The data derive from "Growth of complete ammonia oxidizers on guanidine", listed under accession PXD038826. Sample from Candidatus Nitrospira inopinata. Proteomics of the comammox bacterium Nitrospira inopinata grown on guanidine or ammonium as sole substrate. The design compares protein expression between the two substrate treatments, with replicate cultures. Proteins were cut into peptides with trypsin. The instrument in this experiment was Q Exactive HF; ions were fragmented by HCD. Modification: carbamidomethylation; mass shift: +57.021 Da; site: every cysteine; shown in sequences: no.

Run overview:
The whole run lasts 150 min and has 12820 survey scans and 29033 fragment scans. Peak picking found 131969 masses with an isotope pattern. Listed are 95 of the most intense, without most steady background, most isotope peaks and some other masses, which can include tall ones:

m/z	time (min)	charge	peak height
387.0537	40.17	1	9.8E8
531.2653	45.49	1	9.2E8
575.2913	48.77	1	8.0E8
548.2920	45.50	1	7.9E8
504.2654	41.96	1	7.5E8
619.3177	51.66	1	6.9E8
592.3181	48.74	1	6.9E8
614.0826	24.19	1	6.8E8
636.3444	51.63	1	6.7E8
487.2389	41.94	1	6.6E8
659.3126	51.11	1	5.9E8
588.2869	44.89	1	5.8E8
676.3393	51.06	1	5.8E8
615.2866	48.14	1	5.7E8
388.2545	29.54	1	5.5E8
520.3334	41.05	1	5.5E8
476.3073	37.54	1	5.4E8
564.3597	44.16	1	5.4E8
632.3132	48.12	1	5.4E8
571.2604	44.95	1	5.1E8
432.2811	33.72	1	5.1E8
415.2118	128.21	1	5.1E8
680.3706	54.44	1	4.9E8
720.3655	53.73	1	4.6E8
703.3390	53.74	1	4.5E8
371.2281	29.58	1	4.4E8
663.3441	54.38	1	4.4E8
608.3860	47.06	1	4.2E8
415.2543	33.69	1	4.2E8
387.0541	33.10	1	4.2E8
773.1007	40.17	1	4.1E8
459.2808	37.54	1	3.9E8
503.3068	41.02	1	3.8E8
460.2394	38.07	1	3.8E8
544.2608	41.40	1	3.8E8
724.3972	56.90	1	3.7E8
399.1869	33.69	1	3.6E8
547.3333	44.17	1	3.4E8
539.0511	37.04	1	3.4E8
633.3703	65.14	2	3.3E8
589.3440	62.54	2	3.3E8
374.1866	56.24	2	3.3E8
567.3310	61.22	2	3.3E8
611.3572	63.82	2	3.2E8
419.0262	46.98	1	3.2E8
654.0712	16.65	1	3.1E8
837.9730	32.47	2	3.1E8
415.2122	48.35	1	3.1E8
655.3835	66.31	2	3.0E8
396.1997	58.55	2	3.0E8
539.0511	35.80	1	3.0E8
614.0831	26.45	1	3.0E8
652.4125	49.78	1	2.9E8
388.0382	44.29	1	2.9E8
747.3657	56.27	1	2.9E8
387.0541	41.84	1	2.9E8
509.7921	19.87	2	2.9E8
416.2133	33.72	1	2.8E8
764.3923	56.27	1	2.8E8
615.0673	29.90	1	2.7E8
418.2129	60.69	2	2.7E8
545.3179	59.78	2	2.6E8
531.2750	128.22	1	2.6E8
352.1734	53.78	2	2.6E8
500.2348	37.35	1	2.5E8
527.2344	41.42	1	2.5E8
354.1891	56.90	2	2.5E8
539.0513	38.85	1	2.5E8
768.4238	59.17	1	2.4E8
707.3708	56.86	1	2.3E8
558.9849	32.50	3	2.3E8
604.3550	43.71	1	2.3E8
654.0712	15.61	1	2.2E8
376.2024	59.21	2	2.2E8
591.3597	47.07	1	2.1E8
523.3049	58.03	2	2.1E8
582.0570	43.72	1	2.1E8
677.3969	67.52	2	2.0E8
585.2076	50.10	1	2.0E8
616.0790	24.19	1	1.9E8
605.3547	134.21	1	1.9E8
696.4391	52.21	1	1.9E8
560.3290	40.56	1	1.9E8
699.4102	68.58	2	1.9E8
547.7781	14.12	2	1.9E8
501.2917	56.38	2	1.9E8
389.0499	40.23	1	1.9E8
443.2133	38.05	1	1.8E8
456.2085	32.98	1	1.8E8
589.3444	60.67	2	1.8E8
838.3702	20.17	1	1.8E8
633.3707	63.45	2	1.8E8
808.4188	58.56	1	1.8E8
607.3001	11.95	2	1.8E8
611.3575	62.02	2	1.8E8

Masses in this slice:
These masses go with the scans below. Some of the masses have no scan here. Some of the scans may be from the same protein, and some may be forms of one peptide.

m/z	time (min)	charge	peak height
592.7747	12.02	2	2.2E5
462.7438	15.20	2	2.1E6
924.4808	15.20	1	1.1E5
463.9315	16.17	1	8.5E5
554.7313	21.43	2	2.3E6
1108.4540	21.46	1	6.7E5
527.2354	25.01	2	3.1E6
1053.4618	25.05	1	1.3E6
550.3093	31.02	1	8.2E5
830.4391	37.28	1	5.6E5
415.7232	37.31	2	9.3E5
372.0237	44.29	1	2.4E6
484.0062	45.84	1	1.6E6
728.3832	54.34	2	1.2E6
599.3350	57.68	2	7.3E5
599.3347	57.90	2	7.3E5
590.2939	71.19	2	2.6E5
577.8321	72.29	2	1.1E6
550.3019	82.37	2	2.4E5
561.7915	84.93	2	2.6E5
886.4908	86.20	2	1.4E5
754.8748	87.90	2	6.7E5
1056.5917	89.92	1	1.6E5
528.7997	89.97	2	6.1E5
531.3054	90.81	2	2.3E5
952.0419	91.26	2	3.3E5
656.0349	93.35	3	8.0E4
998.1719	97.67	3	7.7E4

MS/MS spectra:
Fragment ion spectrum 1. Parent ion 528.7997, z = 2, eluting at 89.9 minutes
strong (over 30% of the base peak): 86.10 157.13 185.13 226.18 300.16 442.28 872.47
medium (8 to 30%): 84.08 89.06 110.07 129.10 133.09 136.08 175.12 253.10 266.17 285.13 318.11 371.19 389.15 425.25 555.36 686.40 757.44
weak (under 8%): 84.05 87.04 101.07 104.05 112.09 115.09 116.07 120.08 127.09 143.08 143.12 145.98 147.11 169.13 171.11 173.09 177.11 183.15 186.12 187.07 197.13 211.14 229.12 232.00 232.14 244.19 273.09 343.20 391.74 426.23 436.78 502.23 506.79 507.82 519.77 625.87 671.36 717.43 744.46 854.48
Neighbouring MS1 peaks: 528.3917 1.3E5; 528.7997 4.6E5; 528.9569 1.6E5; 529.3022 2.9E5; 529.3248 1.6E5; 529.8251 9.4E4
Annotated peaks: 86.10 = immonium L/I | 104.05 = immonium M | 112.09 = immonium R-17 | 143.12 = IG-28 internal | 157.13 = a2 | 171.11 = IG internal | 175.12 = y1 | 183.15 = IP-28 internal | 185.13 = b2 | 187.07 = DA internal | 211.14 = IP internal | 229.12 = ID internal | 232.14 = y2 | 300.16 = b3 | 318.11 = DAM internal | 343.20 = a4 | 371.19 = b4 | 425.25 = y4-17 | 442.28 = y4 | 502.23 = b5 | 555.36 = y5 | 686.40 = y6 | 757.44 = y7 | 872.47 = y8
Candidates, best first: {"AIDAMIPIGR": "confident, 99%"}

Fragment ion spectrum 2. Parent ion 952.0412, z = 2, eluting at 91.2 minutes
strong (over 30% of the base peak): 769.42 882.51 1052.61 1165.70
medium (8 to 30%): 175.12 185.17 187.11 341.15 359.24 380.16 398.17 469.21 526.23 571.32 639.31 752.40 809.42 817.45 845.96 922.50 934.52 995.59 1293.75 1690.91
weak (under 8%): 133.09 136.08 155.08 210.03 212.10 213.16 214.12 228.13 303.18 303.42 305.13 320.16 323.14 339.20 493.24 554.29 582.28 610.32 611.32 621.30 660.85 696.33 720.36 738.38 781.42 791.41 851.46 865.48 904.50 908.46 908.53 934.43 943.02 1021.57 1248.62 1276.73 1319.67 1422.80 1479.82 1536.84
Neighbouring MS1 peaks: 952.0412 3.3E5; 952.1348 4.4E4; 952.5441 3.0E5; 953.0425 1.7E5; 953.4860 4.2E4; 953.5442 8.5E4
Annotated peaks: 155.08 = GP internal | 175.12 = y1 | 185.17 = a2 | 212.10 = GPG internal | 213.16 = b2 | 341.15 = PGGE internal | 359.24 = y3 | 469.21 = PGGEQ internal | 554.29 = y5-17 | 571.32 = y5 | 610.32 = b7 | 720.36 = b8-18 | 738.38 = b8 | 752.40 = y7-17 | 769.42 = y7 | 817.45 = y16^2 | 845.96 = y17^2 | 851.46 = b9 | 865.48 = y8-17 | 882.51 = y8 | 995.59 = y9 | 1021.57 = b11 | 1052.61 = y10 | 1165.70 = y11 | 1276.73 = y12-17 | 1293.75 = y12 | 1422.80 = y13 | 1479.82 = y14 | 1536.84 = y15 | 1690.91 = y17
Candidates, best first: {"VIGPGGEQLGILPTPDALR": "confident, 99%"}

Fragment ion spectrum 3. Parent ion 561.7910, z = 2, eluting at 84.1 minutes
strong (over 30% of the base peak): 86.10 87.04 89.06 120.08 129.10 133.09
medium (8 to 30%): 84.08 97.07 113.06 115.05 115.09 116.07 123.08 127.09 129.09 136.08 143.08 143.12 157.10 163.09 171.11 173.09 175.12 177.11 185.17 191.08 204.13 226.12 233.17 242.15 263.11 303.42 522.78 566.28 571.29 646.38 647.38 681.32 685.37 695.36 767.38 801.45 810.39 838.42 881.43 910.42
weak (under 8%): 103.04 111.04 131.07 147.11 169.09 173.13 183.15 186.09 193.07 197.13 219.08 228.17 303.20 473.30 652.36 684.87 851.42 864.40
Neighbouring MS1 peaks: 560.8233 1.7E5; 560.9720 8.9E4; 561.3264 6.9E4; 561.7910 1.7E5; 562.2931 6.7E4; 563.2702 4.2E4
Annotated peaks: 115.09 = a2 | 136.08 = immonium Y | 143.08 = b2 | 175.12 = y1 | 242.15 = b3 | 695.36 = y4 | 810.39 = y5 | 864.40 = y6-17 | 881.43 = y6
Candidates, best first: {"AAVADWYK[Carbamyl]R": "possible, 40%"}

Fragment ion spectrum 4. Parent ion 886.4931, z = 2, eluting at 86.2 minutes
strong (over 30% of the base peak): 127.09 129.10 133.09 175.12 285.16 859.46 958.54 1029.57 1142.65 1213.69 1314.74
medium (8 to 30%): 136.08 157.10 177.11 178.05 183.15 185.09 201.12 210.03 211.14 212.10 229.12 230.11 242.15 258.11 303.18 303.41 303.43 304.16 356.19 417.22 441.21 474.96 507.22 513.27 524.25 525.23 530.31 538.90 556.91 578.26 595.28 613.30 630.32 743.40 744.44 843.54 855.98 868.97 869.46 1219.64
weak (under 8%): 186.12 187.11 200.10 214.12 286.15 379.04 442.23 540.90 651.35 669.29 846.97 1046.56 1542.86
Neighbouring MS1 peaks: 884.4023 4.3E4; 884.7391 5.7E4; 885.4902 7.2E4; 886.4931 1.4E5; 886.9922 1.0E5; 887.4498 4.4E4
Annotated peaks: 175.12 = y1 | 212.10 = b2-18 | 230.11 = b2 | 286.15 = y2-17 | 303.18 = y2 | 356.19 = INQ internal | 417.22 = y3 | 441.21 = b4-17 | 530.31 = y4 | 613.30 = b6-17 | 630.32 = b6 | 743.40 = b7 | 744.44 = y6 | 859.46 = y7 | 958.54 = y8 | 1029.57 = y9 | 1142.65 = y10 | 1213.69 = y11 | 1314.74 = y12 | 1542.86 = y14
Candidates, best first: {"QTGK[Carbamyl]TAIAVDTIINQR": "probable, 90%"}

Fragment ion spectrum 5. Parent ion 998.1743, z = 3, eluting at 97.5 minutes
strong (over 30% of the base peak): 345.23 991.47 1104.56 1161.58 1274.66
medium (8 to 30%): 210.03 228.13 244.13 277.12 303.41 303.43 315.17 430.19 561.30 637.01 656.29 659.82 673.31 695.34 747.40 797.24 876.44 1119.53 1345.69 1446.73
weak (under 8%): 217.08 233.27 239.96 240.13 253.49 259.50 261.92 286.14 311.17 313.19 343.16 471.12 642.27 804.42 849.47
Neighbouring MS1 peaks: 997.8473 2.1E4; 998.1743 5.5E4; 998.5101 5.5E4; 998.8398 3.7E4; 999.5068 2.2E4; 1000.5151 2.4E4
Annotated peaks: 217.08 = ES internal | 228.13 = NL internal | 244.13 = SGV internal | 277.12 = FE internal | 286.14 = GLD internal | 315.17 = b3 | 343.16 = NLD internal | 345.23 = y3 | 430.19 = b4 | 561.30 = y5 | 656.29 = b7-17 | 673.31 = b7 | 747.40 = y7 | 876.44 = y8 | 991.47 = y9 | 1104.56 = y10 | 1119.53 = b11 | 1161.58 = y11 | 1274.66 = y12 | 1345.69 = y13 | 1446.73 = y14
Candidates, best first: {"SNLDSGVFEAVQAAGVTALGLDESVTDGIR at M+1": "probable, 90%"}

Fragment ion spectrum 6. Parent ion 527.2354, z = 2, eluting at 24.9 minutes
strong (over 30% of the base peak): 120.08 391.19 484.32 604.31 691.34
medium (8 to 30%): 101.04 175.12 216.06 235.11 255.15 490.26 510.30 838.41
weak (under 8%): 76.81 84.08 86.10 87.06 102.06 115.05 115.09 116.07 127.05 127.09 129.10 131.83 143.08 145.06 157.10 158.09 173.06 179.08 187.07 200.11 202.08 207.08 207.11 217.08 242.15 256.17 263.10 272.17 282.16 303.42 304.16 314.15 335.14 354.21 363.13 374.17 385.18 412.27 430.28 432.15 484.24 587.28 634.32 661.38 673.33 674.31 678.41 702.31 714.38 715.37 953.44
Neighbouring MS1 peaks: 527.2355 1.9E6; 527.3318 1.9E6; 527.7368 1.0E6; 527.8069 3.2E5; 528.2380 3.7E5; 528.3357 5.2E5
Annotated peaks: 87.06 = immonium N | 101.04 = b1 | 102.06 = immonium E | 120.08 = immonium F | 158.09 = y1-17 | 175.12 = y1 | 202.08 = SN internal | 207.11 = FS-28 internal | 216.06 = b2 | 217.08 = SE internal | 235.11 = FS internal | 263.10 = DF internal | 304.16 = y2 | 335.14 = a3 | 363.13 = b3 | 374.17 = y3-17 | 391.19 = y3 | 432.15 = b4-18 | 490.26 = y4 | 587.28 = y5-17 | 604.31 = y5 | 673.33 = y6-18 | 674.31 = y6-17 | 691.34 = y6 | 838.41 = y7 | 953.44 = y8
Candidates, best first: {"[Carbamyl]-GDFSNVSER": "probable, 90%"}

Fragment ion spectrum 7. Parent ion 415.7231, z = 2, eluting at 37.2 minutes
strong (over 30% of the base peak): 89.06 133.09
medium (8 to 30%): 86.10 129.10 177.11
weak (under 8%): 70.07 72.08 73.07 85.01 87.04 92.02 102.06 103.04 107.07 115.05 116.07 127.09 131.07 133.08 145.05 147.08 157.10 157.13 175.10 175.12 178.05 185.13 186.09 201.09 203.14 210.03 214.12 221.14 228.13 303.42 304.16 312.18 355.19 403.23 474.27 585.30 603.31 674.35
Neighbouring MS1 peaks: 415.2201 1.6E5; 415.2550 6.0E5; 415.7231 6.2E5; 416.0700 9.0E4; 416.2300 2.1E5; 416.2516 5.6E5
Annotated peaks: 72.08 = immonium V | 86.10 = immonium L/I | 102.06 = immonium E | 129.10 = a1 | 157.10 = b1 | 175.12 = y1 | 228.13 = b2 | 304.16 = y2 | 403.23 = y3 | 474.27 = y4 | 585.30 = y5-18 | 603.31 = y5 | 674.35 = y6
Candidates, best first: {"[Carbamyl]-LAEAVER": "probable, 90%"}

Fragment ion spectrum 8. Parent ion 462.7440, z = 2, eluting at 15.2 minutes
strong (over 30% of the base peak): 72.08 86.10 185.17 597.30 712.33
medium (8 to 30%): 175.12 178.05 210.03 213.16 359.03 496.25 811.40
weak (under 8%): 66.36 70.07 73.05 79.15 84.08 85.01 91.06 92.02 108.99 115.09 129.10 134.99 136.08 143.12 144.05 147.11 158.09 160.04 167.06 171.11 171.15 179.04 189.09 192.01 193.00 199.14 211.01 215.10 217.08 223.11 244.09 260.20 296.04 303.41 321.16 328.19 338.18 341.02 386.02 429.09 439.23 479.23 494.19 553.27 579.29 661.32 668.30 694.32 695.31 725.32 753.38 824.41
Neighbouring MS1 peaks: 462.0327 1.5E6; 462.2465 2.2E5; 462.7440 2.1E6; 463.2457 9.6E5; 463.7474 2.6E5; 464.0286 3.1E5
Annotated peaks: 72.08 = immonium V | 86.10 = immonium L/I | 136.08 = immonium Y | 158.09 = y1-17 | 175.12 = y1 | 185.17 = a2 | 189.09 = DT-28 internal | 213.16 = b2 | 215.10 = VD internal | 217.08 = DT internal | 321.16 = y2-17 | 328.19 = b3 | 338.18 = y2 | 439.23 = y3 | 479.23 = y4-17 | 496.25 = y4 | 579.29 = y5-18 | 597.30 = y5 | 694.32 = y6-18 | 695.31 = y6-17 | 712.33 = y6 | 811.40 = y7
Candidates, best first: {"LVDTGTYR": "confident, 99%"}

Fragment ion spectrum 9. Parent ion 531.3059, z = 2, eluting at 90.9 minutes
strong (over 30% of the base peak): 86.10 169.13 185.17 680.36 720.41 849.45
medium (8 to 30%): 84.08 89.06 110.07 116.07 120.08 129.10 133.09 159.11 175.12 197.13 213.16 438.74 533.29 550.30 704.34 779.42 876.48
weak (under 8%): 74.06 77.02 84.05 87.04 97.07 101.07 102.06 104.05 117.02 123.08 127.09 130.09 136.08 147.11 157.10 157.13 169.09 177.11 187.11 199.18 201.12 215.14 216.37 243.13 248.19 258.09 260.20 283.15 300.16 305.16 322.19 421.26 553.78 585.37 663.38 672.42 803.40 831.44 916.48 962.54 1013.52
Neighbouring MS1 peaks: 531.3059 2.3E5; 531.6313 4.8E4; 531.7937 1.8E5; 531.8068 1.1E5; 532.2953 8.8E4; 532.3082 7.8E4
Annotated peaks: 84.05 = immonium E-18 | 86.10 = immonium L/I | 102.06 = immonium E | 120.08 = immonium F | 175.12 = y1 | 185.17 = a2 | 213.16 = b2 | 215.14 = IE-28 internal | 243.13 = IE internal | 300.16 = IEG internal | 305.16 = y2-17 | 322.19 = y2 | 421.26 = y3 | 550.30 = y4 | 663.38 = y5 | 720.41 = y6 | 831.44 = y7-18 | 849.45 = y7 | 962.54 = y8
Candidates, best first: {"VIEGIEVFR": "confident, 99%"}

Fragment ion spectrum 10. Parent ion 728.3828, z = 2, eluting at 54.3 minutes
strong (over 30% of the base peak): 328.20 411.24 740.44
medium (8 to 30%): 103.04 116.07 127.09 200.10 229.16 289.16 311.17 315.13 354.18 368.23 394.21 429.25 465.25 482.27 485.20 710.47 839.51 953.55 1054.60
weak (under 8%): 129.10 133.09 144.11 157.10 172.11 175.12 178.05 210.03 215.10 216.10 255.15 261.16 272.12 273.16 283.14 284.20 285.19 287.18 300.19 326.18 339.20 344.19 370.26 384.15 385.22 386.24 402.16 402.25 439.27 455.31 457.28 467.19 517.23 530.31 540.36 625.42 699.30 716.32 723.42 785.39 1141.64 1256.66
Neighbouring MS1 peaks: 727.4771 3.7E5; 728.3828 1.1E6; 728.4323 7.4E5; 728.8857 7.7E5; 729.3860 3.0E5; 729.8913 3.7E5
Annotated peaks: 172.11 = a2 | 175.12 = y1 | 200.10 = b2 | 289.16 = y3 | 311.17 = NVP internal | 315.13 = b3 | 339.20 = PIQ internal | 384.15 = b4-18 | 385.22 = y4-17 | 402.16 = b4 | 402.25 = y4 | 485.20 = b5-18 | 530.31 = y5 | 699.30 = b7-17 | 716.32 = b7 | 723.42 = y7-17 | 740.44 = y7 | 839.51 = y8 | 953.55 = y9 | 1054.60 = y10 | 1141.64 = y11 | 1256.66 = y12
Candidates, best first: {"[Carbamyl]-GVDSTNVPIQLGGR": "likely, 80%"}

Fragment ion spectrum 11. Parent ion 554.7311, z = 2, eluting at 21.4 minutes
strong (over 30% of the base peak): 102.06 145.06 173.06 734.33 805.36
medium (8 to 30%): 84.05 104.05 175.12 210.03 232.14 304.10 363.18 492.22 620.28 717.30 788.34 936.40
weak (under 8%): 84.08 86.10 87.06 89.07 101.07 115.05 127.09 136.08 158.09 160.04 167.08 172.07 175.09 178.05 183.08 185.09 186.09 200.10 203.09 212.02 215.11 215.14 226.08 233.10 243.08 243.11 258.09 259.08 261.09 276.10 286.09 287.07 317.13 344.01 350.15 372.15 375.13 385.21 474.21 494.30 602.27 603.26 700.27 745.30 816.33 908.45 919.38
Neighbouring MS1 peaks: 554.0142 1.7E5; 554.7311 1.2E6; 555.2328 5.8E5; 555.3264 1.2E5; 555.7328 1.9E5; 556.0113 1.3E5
Annotated peaks: 84.05 = immonium E-18 | 87.06 = immonium N | 101.07 = immonium Q | 102.06 = immonium E | 104.05 = immonium M | 145.06 = a1 | 158.09 = y1-17 | 173.06 = b1 | 175.09 = MA-28 internal | 175.12 = y1 | 186.09 = AN internal | 203.09 = MA internal | 215.11 = y2-17 | 232.14 = y2 | 233.10 = EM-28 internal | 243.08 = EM-18 internal | 243.11 = NQ internal | 261.09 = EM internal | 276.10 = a2 | 286.09 = b2-18 | 304.10 = b2 | 317.13 = MAN internal | 363.18 = y3 | 372.15 = NQE internal | 375.13 = b3 | 474.21 = y4-18 | 492.22 = y4 | 602.27 = y5-18 | 603.26 = y5-17 | 620.28 = y5 | 717.30 = y6-17 | 734.33 = y6 | 788.34 = y7-17 | 805.36 = y7 | 919.38 = y8-17 | 936.40 = y8
Candidates, best first: {"[Carbamyl]-EMANQEMGR": "probable, 90%"}

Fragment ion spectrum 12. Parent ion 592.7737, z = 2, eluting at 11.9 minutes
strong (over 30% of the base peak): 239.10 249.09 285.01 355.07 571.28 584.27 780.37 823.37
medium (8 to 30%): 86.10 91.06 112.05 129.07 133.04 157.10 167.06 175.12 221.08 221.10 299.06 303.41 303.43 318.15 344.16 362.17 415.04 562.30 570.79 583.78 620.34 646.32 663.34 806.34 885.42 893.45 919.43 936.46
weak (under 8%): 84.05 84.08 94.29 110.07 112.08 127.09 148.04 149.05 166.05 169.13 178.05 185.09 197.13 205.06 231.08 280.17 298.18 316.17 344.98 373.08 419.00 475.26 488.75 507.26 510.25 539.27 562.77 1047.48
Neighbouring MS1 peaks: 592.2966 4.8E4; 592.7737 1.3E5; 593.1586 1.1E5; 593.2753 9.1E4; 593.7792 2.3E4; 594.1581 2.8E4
Annotated peaks: 84.05 = immonium E-18 | 86.10 = immonium L/I | 133.04 = immonium C(cam) | 175.12 = y1 | 185.09 = b2-64 | 221.10 = a2 | 231.08 = b2-18 | 249.09 = b2 | 298.18 = b3-64 | 344.16 = b3-18 | 362.17 = b3 | 475.26 = y3 | 510.25 = y8-18^2 | 562.30 = y4 | 646.32 = y5-17 | 663.34 = y5 | 806.34 = y6-17 | 823.37 = y6 | 919.43 = y7-17 | 936.46 = y7
Candidates, best first: {"M[Oxidation]TLCTSK[Carbamyl]ER": "probable, 90%"}

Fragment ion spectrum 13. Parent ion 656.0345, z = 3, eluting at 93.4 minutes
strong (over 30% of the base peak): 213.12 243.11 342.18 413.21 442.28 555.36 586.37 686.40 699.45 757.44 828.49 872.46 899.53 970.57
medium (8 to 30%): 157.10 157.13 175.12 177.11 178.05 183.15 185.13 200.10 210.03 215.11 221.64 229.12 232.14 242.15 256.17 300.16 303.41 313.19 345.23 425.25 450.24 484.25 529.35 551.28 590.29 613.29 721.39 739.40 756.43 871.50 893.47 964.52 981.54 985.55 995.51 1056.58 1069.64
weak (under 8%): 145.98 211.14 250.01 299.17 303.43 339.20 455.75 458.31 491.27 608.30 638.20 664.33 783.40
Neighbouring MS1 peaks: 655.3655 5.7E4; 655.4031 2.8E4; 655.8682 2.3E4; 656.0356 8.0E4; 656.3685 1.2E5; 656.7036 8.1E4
Against scan 1, the neutral mass is about 909.50 Da heavier. Shared peaks include that scan's y1, y2, y4, y5, y6, y7 and y8.
Annotated peaks: 175.12 = y1 | 215.11 = y2-17 | 221.64 = y4^2 | 232.14 = y2 | 300.16 = AID internal | 339.20 = PLQ internal | 345.23 = y3 | 425.25 = y4-17 | 442.28 = y4 | 450.24 = b4-18 | 455.75 = b8^2 | 491.27 = b9^2 | 551.28 = b5-18 | 555.36 = y5 | 608.30 = b6-18 | 686.40 = y6 | 721.39 = b7-18 | 739.40 = b7 | 757.44 = y7 | 872.46 = y8 | 893.47 = b8-17 | 964.52 = b9-17 | 981.54 = b9 | 985.55 = y9 | 1056.58 = y10
Candidates, best first: {"EPLQTGIK[Carbamyl]AIDAMIPIGR": "probable, 90%"}

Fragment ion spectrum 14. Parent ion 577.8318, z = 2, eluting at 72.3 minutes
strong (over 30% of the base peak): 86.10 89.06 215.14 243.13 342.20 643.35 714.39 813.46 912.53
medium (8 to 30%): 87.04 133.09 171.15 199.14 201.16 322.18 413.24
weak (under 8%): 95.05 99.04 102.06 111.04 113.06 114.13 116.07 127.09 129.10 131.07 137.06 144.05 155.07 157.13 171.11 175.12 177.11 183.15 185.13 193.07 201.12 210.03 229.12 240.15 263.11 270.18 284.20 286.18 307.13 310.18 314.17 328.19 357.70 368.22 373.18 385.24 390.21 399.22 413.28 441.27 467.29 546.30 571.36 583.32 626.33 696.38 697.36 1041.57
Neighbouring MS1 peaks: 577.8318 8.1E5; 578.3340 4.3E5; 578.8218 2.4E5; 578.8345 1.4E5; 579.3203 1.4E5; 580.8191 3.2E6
Annotated peaks: 86.10 = immonium L/I | 102.06 = immonium E | 171.11 = VA internal | 171.15 = VV-28 internal | 175.12 = y1 | 199.14 = VV internal | 201.12 = EV-28 internal | 215.14 = a2 | 229.12 = EV internal | 243.13 = b2 | 270.18 = VVA internal | 310.18 = EVV-18 internal | 322.18 = y6^2 | 328.19 = EVV internal | 342.20 = b3 | 357.70 = y7^2 | 373.18 = y3-17 | 390.21 = y3 | 399.22 = EVVA internal | 413.28 = a4 | 441.27 = b4 | 546.30 = y5 | 626.33 = y6-17 | 643.35 = y6 | 696.38 = y7-18 | 697.36 = y7-17 | 714.39 = y7 | 813.46 = y8 | 912.53 = y9 | 1041.57 = y10
Candidates, best first: {"IEVVAPGVNTR": "confident, 99%"}

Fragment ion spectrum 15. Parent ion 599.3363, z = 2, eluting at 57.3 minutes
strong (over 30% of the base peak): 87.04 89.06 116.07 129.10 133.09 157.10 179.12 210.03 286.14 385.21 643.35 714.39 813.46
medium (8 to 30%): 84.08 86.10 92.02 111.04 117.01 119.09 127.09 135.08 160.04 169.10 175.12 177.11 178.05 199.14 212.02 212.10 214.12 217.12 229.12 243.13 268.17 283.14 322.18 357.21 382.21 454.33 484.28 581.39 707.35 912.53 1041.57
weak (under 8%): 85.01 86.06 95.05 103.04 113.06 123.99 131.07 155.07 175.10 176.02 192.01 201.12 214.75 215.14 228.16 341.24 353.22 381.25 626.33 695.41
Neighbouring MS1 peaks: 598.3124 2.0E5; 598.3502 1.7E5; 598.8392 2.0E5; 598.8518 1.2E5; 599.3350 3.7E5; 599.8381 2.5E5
Against scan 14, this peptide measures about 43.01 Da heavier. Recurring here: scan 14's y1, y6, y6^2, y7, y8, y9 and y10. Shifted by that mass: that scan's b2 to 286.14, b3 to 385.21, b4 to 484.28.
Annotated peaks: 86.10 = immonium L/I | 129.10 = a1 | 157.10 = b1 | 169.10 = AP internal | 175.12 = y1 | 199.14 = VV internal | 201.12 = EV-28 internal | 214.12 = VN internal | 229.12 = EV internal | 268.17 = VAP internal | 286.14 = b2 | 322.18 = y6^2 | 357.21 = a3 | 385.21 = b3 | 484.28 = b4 | 626.33 = y6-17 | 643.35 = y6 | 714.39 = y7 | 813.46 = y8 | 912.53 = y9 | 1041.57 = y10
Candidates, best first: {"[Carbamyl]-IEVVAPGVNTR": "probable, 90%"}

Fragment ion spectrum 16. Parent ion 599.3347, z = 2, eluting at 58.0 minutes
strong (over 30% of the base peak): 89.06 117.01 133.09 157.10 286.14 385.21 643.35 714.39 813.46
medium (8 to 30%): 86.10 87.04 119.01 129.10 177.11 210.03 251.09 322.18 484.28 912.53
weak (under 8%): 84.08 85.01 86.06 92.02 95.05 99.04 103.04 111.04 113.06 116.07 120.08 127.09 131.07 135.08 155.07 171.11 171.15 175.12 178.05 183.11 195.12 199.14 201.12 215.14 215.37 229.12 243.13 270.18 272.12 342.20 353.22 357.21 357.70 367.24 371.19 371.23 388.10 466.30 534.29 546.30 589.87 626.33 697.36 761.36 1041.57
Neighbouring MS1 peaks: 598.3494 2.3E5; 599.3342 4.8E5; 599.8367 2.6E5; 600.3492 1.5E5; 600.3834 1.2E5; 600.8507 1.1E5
Same precursor as scan 15. The peaks in common include scan 15's b4, y1, y6, y6^2, y7, y8, y9 and y10.
Annotated peaks: 86.10 = immonium L/I | 129.10 = a1 | 157.10 = b1 | 171.11 = VA internal | 171.15 = VV-28 internal | 175.12 = y1 | 199.14 = VV internal | 201.12 = EV-28 internal | 229.12 = EV internal | 270.18 = VVA internal | 286.14 = b2 | 322.18 = y6^2 | 357.21 = a3 | 357.70 = y7^2 | 367.24 = VVAP internal | 385.21 = b3 | 484.28 = b4 | 546.30 = y5 | 626.33 = y6-17 | 643.35 = y6 | 697.36 = y7-17 | 714.39 = y7 | 813.46 = y8 | 912.53 = y9 | 1041.57 = y10
Candidates, best first: {"[Carbamyl]-IEVVAPGVNTR": "probable, 90%"}

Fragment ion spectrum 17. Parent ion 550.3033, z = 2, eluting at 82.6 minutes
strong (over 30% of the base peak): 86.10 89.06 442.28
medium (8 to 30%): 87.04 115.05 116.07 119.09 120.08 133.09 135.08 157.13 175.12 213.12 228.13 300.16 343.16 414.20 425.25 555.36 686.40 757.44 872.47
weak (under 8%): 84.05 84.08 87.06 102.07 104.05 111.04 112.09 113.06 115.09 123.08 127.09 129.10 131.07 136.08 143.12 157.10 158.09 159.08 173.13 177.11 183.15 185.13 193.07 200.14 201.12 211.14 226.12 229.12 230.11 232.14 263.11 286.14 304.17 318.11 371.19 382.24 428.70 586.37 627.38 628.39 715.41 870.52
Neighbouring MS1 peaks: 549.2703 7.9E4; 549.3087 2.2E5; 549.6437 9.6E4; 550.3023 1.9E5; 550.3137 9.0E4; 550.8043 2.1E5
Compared with scan 1, the neutral mass is about 43.01 Da heavier. Recurring here: that scan's y1, y2, y4, y5, y6, y7 and y8. Shifted by that mass: scan 1's b2 to 228.13, b3 to 343.16, b4 to 414.20.
Annotated peaks: 86.10 = immonium L/I | 87.06 = a1 | 104.05 = immonium M | 112.09 = immonium R-17 | 115.05 = b1 | 158.09 = y1-17 | 175.12 = y1 | 183.15 = IP-28 internal | 200.14 = a2 | 201.12 = ID-28 internal | 211.14 = IP internal | 228.13 = b2 | 229.12 = ID internal | 232.14 = y2 | 300.16 = IDA internal | 318.11 = DAM internal | 343.16 = b3 | 414.20 = b4 | 425.25 = y4-17 | 442.28 = y4 | 555.36 = y5 | 686.40 = y6 | 757.44 = y7 | 872.47 = y8
Candidates, best first: {"[Carbamyl]-AIDAMIPIGR": "probable, 90%"}

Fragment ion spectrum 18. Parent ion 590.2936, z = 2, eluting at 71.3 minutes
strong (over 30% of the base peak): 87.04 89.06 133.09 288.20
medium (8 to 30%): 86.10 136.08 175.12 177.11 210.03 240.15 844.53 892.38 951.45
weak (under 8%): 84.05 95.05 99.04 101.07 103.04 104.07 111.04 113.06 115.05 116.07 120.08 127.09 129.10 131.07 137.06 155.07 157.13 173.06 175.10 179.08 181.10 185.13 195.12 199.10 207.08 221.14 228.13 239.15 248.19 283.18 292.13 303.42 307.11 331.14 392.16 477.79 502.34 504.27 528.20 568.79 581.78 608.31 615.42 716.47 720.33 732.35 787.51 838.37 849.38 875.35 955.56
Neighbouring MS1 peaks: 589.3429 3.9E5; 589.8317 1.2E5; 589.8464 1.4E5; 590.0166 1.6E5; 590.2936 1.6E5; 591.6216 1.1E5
Annotated peaks: 84.05 = immonium E-18 | 86.10 = immonium L/I | 136.08 = immonium Y | 173.06 = b1 | 175.12 = y1 | 288.20 = y2 | 504.27 = y8^2 | 581.78 = parent-17^2 | 720.33 = b5 | 875.35 = b7-17 | 892.38 = b7
Candidates, best first: {"[Carbamyl]-EYRVEGDLR": "likely, 65%"}

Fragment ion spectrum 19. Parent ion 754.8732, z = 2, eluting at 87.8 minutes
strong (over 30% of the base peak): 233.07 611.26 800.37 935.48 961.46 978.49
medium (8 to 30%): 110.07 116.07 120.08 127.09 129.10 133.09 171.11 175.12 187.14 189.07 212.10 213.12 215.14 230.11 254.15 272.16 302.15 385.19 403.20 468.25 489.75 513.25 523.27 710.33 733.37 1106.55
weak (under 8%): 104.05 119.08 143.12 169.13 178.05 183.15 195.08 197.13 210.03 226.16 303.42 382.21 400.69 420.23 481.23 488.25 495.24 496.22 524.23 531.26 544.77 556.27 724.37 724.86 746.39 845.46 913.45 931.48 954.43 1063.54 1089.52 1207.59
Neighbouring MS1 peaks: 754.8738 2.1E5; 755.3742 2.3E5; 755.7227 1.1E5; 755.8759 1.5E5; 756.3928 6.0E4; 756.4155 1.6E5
Annotated peaks: 104.05 = immonium M | 143.12 = GL-28 internal | 171.11 = GL internal | 175.12 = y1 | 187.14 = LT-28 internal | 189.07 = b2 | 197.13 = LT-18 internal | 212.10 = TQ-18 internal | 215.14 = LT internal | 230.11 = TQ internal | 254.15 = GLT-18 internal | 272.16 = GLT internal | 302.15 = b3 | 385.19 = b4-18 | 403.20 = b4 | 481.23 = y8-17^2 | 489.75 = y8^2 | 513.25 = b5-18 | 524.23 = y4 | 531.26 = b5 | 544.77 = y9-18^2 | 611.26 = y5 | 710.33 = y6 | 961.46 = y8-17 | 978.49 = y8 | 1089.52 = y9-17 | 1106.55 = y9 | 1207.59 = y10
Candidates, best first: {"MGLTQPK[Carbamyl]VSSMMR": "probable, 90%"}

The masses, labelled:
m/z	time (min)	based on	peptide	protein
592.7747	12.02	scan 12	M[Oxidation]TLCTSK[Carbamyl]ER	dapL
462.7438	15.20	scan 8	LVDTGTYR	rpsM
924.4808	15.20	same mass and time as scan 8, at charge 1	LVDTGTYR	rpsM
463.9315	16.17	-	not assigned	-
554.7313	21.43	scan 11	[Carbamyl]-EMANQEMGR	infC
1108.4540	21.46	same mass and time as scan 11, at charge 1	[Carbamyl]-EMANQEMGR	infC
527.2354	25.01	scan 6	[Carbamyl]-GDFSNVSER	HTH cro/C1-type domain-containing protein (A0A0S4KX63)
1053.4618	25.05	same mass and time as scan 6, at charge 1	[Carbamyl]-GDFSNVSER	HTH cro/C1-type domain-containing protein (A0A0S4KX63)
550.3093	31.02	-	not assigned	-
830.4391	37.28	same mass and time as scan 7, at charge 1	[Carbamyl]-LAEAVER	dapL
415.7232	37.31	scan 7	[Carbamyl]-LAEAVER	dapL
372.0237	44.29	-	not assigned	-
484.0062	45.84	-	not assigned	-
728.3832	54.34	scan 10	[Carbamyl]-GVDSTNVPIQLGGR (uncertain)	SnoaL-like domain-containing protein (A0A0S4KQV6), if the peptide is right
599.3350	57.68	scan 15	[Carbamyl]-IEVVAPGVNTR	atpA
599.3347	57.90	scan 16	[Carbamyl]-IEVVAPGVNTR	atpA
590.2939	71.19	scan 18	[Carbamyl]-EYRVEGDLR (uncertain)	rpsM, if the peptide is right
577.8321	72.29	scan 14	IEVVAPGVNTR	atpA
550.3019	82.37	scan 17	[Carbamyl]-AIDAMIPIGR	atpA
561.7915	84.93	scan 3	AAVADWYK[Carbamyl]R (only a guess)	dapL, if the peptide is right
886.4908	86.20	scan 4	QTGK[Carbamyl]TAIAVDTIINQR	atpA
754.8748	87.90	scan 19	MGLTQPK[Carbamyl]VSSMMR	HTH cro/C1-type domain-containing protein (A0A0S4KX63)
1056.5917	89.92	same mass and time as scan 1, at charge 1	AIDAMIPIGR	atpA
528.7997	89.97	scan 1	AIDAMIPIGR	atpA
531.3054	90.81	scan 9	VIEGIEVFR	HTH cro/C1-type domain-containing protein (A0A0S4KX63)
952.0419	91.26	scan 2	VIGPGGEQLGILPTPDALR	infC
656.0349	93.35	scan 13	EPLQTGIK[Carbamyl]AIDAMIPIGR	atpA
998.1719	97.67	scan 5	SNLDSGVFEAVQAAGVTALGLDESVTDGIR at M+1	dapL

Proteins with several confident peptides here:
- Scans 1, 4, 13, 14, 15, 16 and 17: 4 peptides of ATP synthase subunit alpha (atpA, A0A0S4KSK2, Candidatus Nitrospira). These scans cover residues 129-139, 144-161 and 172-187 of its 506 residues.
- Scans 2 and 11: 2 peptides of Translation initiation factor IF-3 (infC, A0A0S4KP67, Candidatus Nitrospira). These scans cover residues 12-30 and 120-128 of its 163 residues.
- Scans 5, 7 and 12: 3 peptides of Aminotransferase (dapL, A0A0S4KSR8, Candidatus Nitrospira). These scans cover residues 270-299 and 370-385 of its 391 residues. Scan 3 may belong here too.
- Scans 6, 9 and 19: 3 peptides of HTH cro/C1-type domain-containing protein (NITINOP_3005, A0A0S4KX63, Candidatus Nitrospira). These scans cover residues 5-13 and 58-79 of its 111 residues.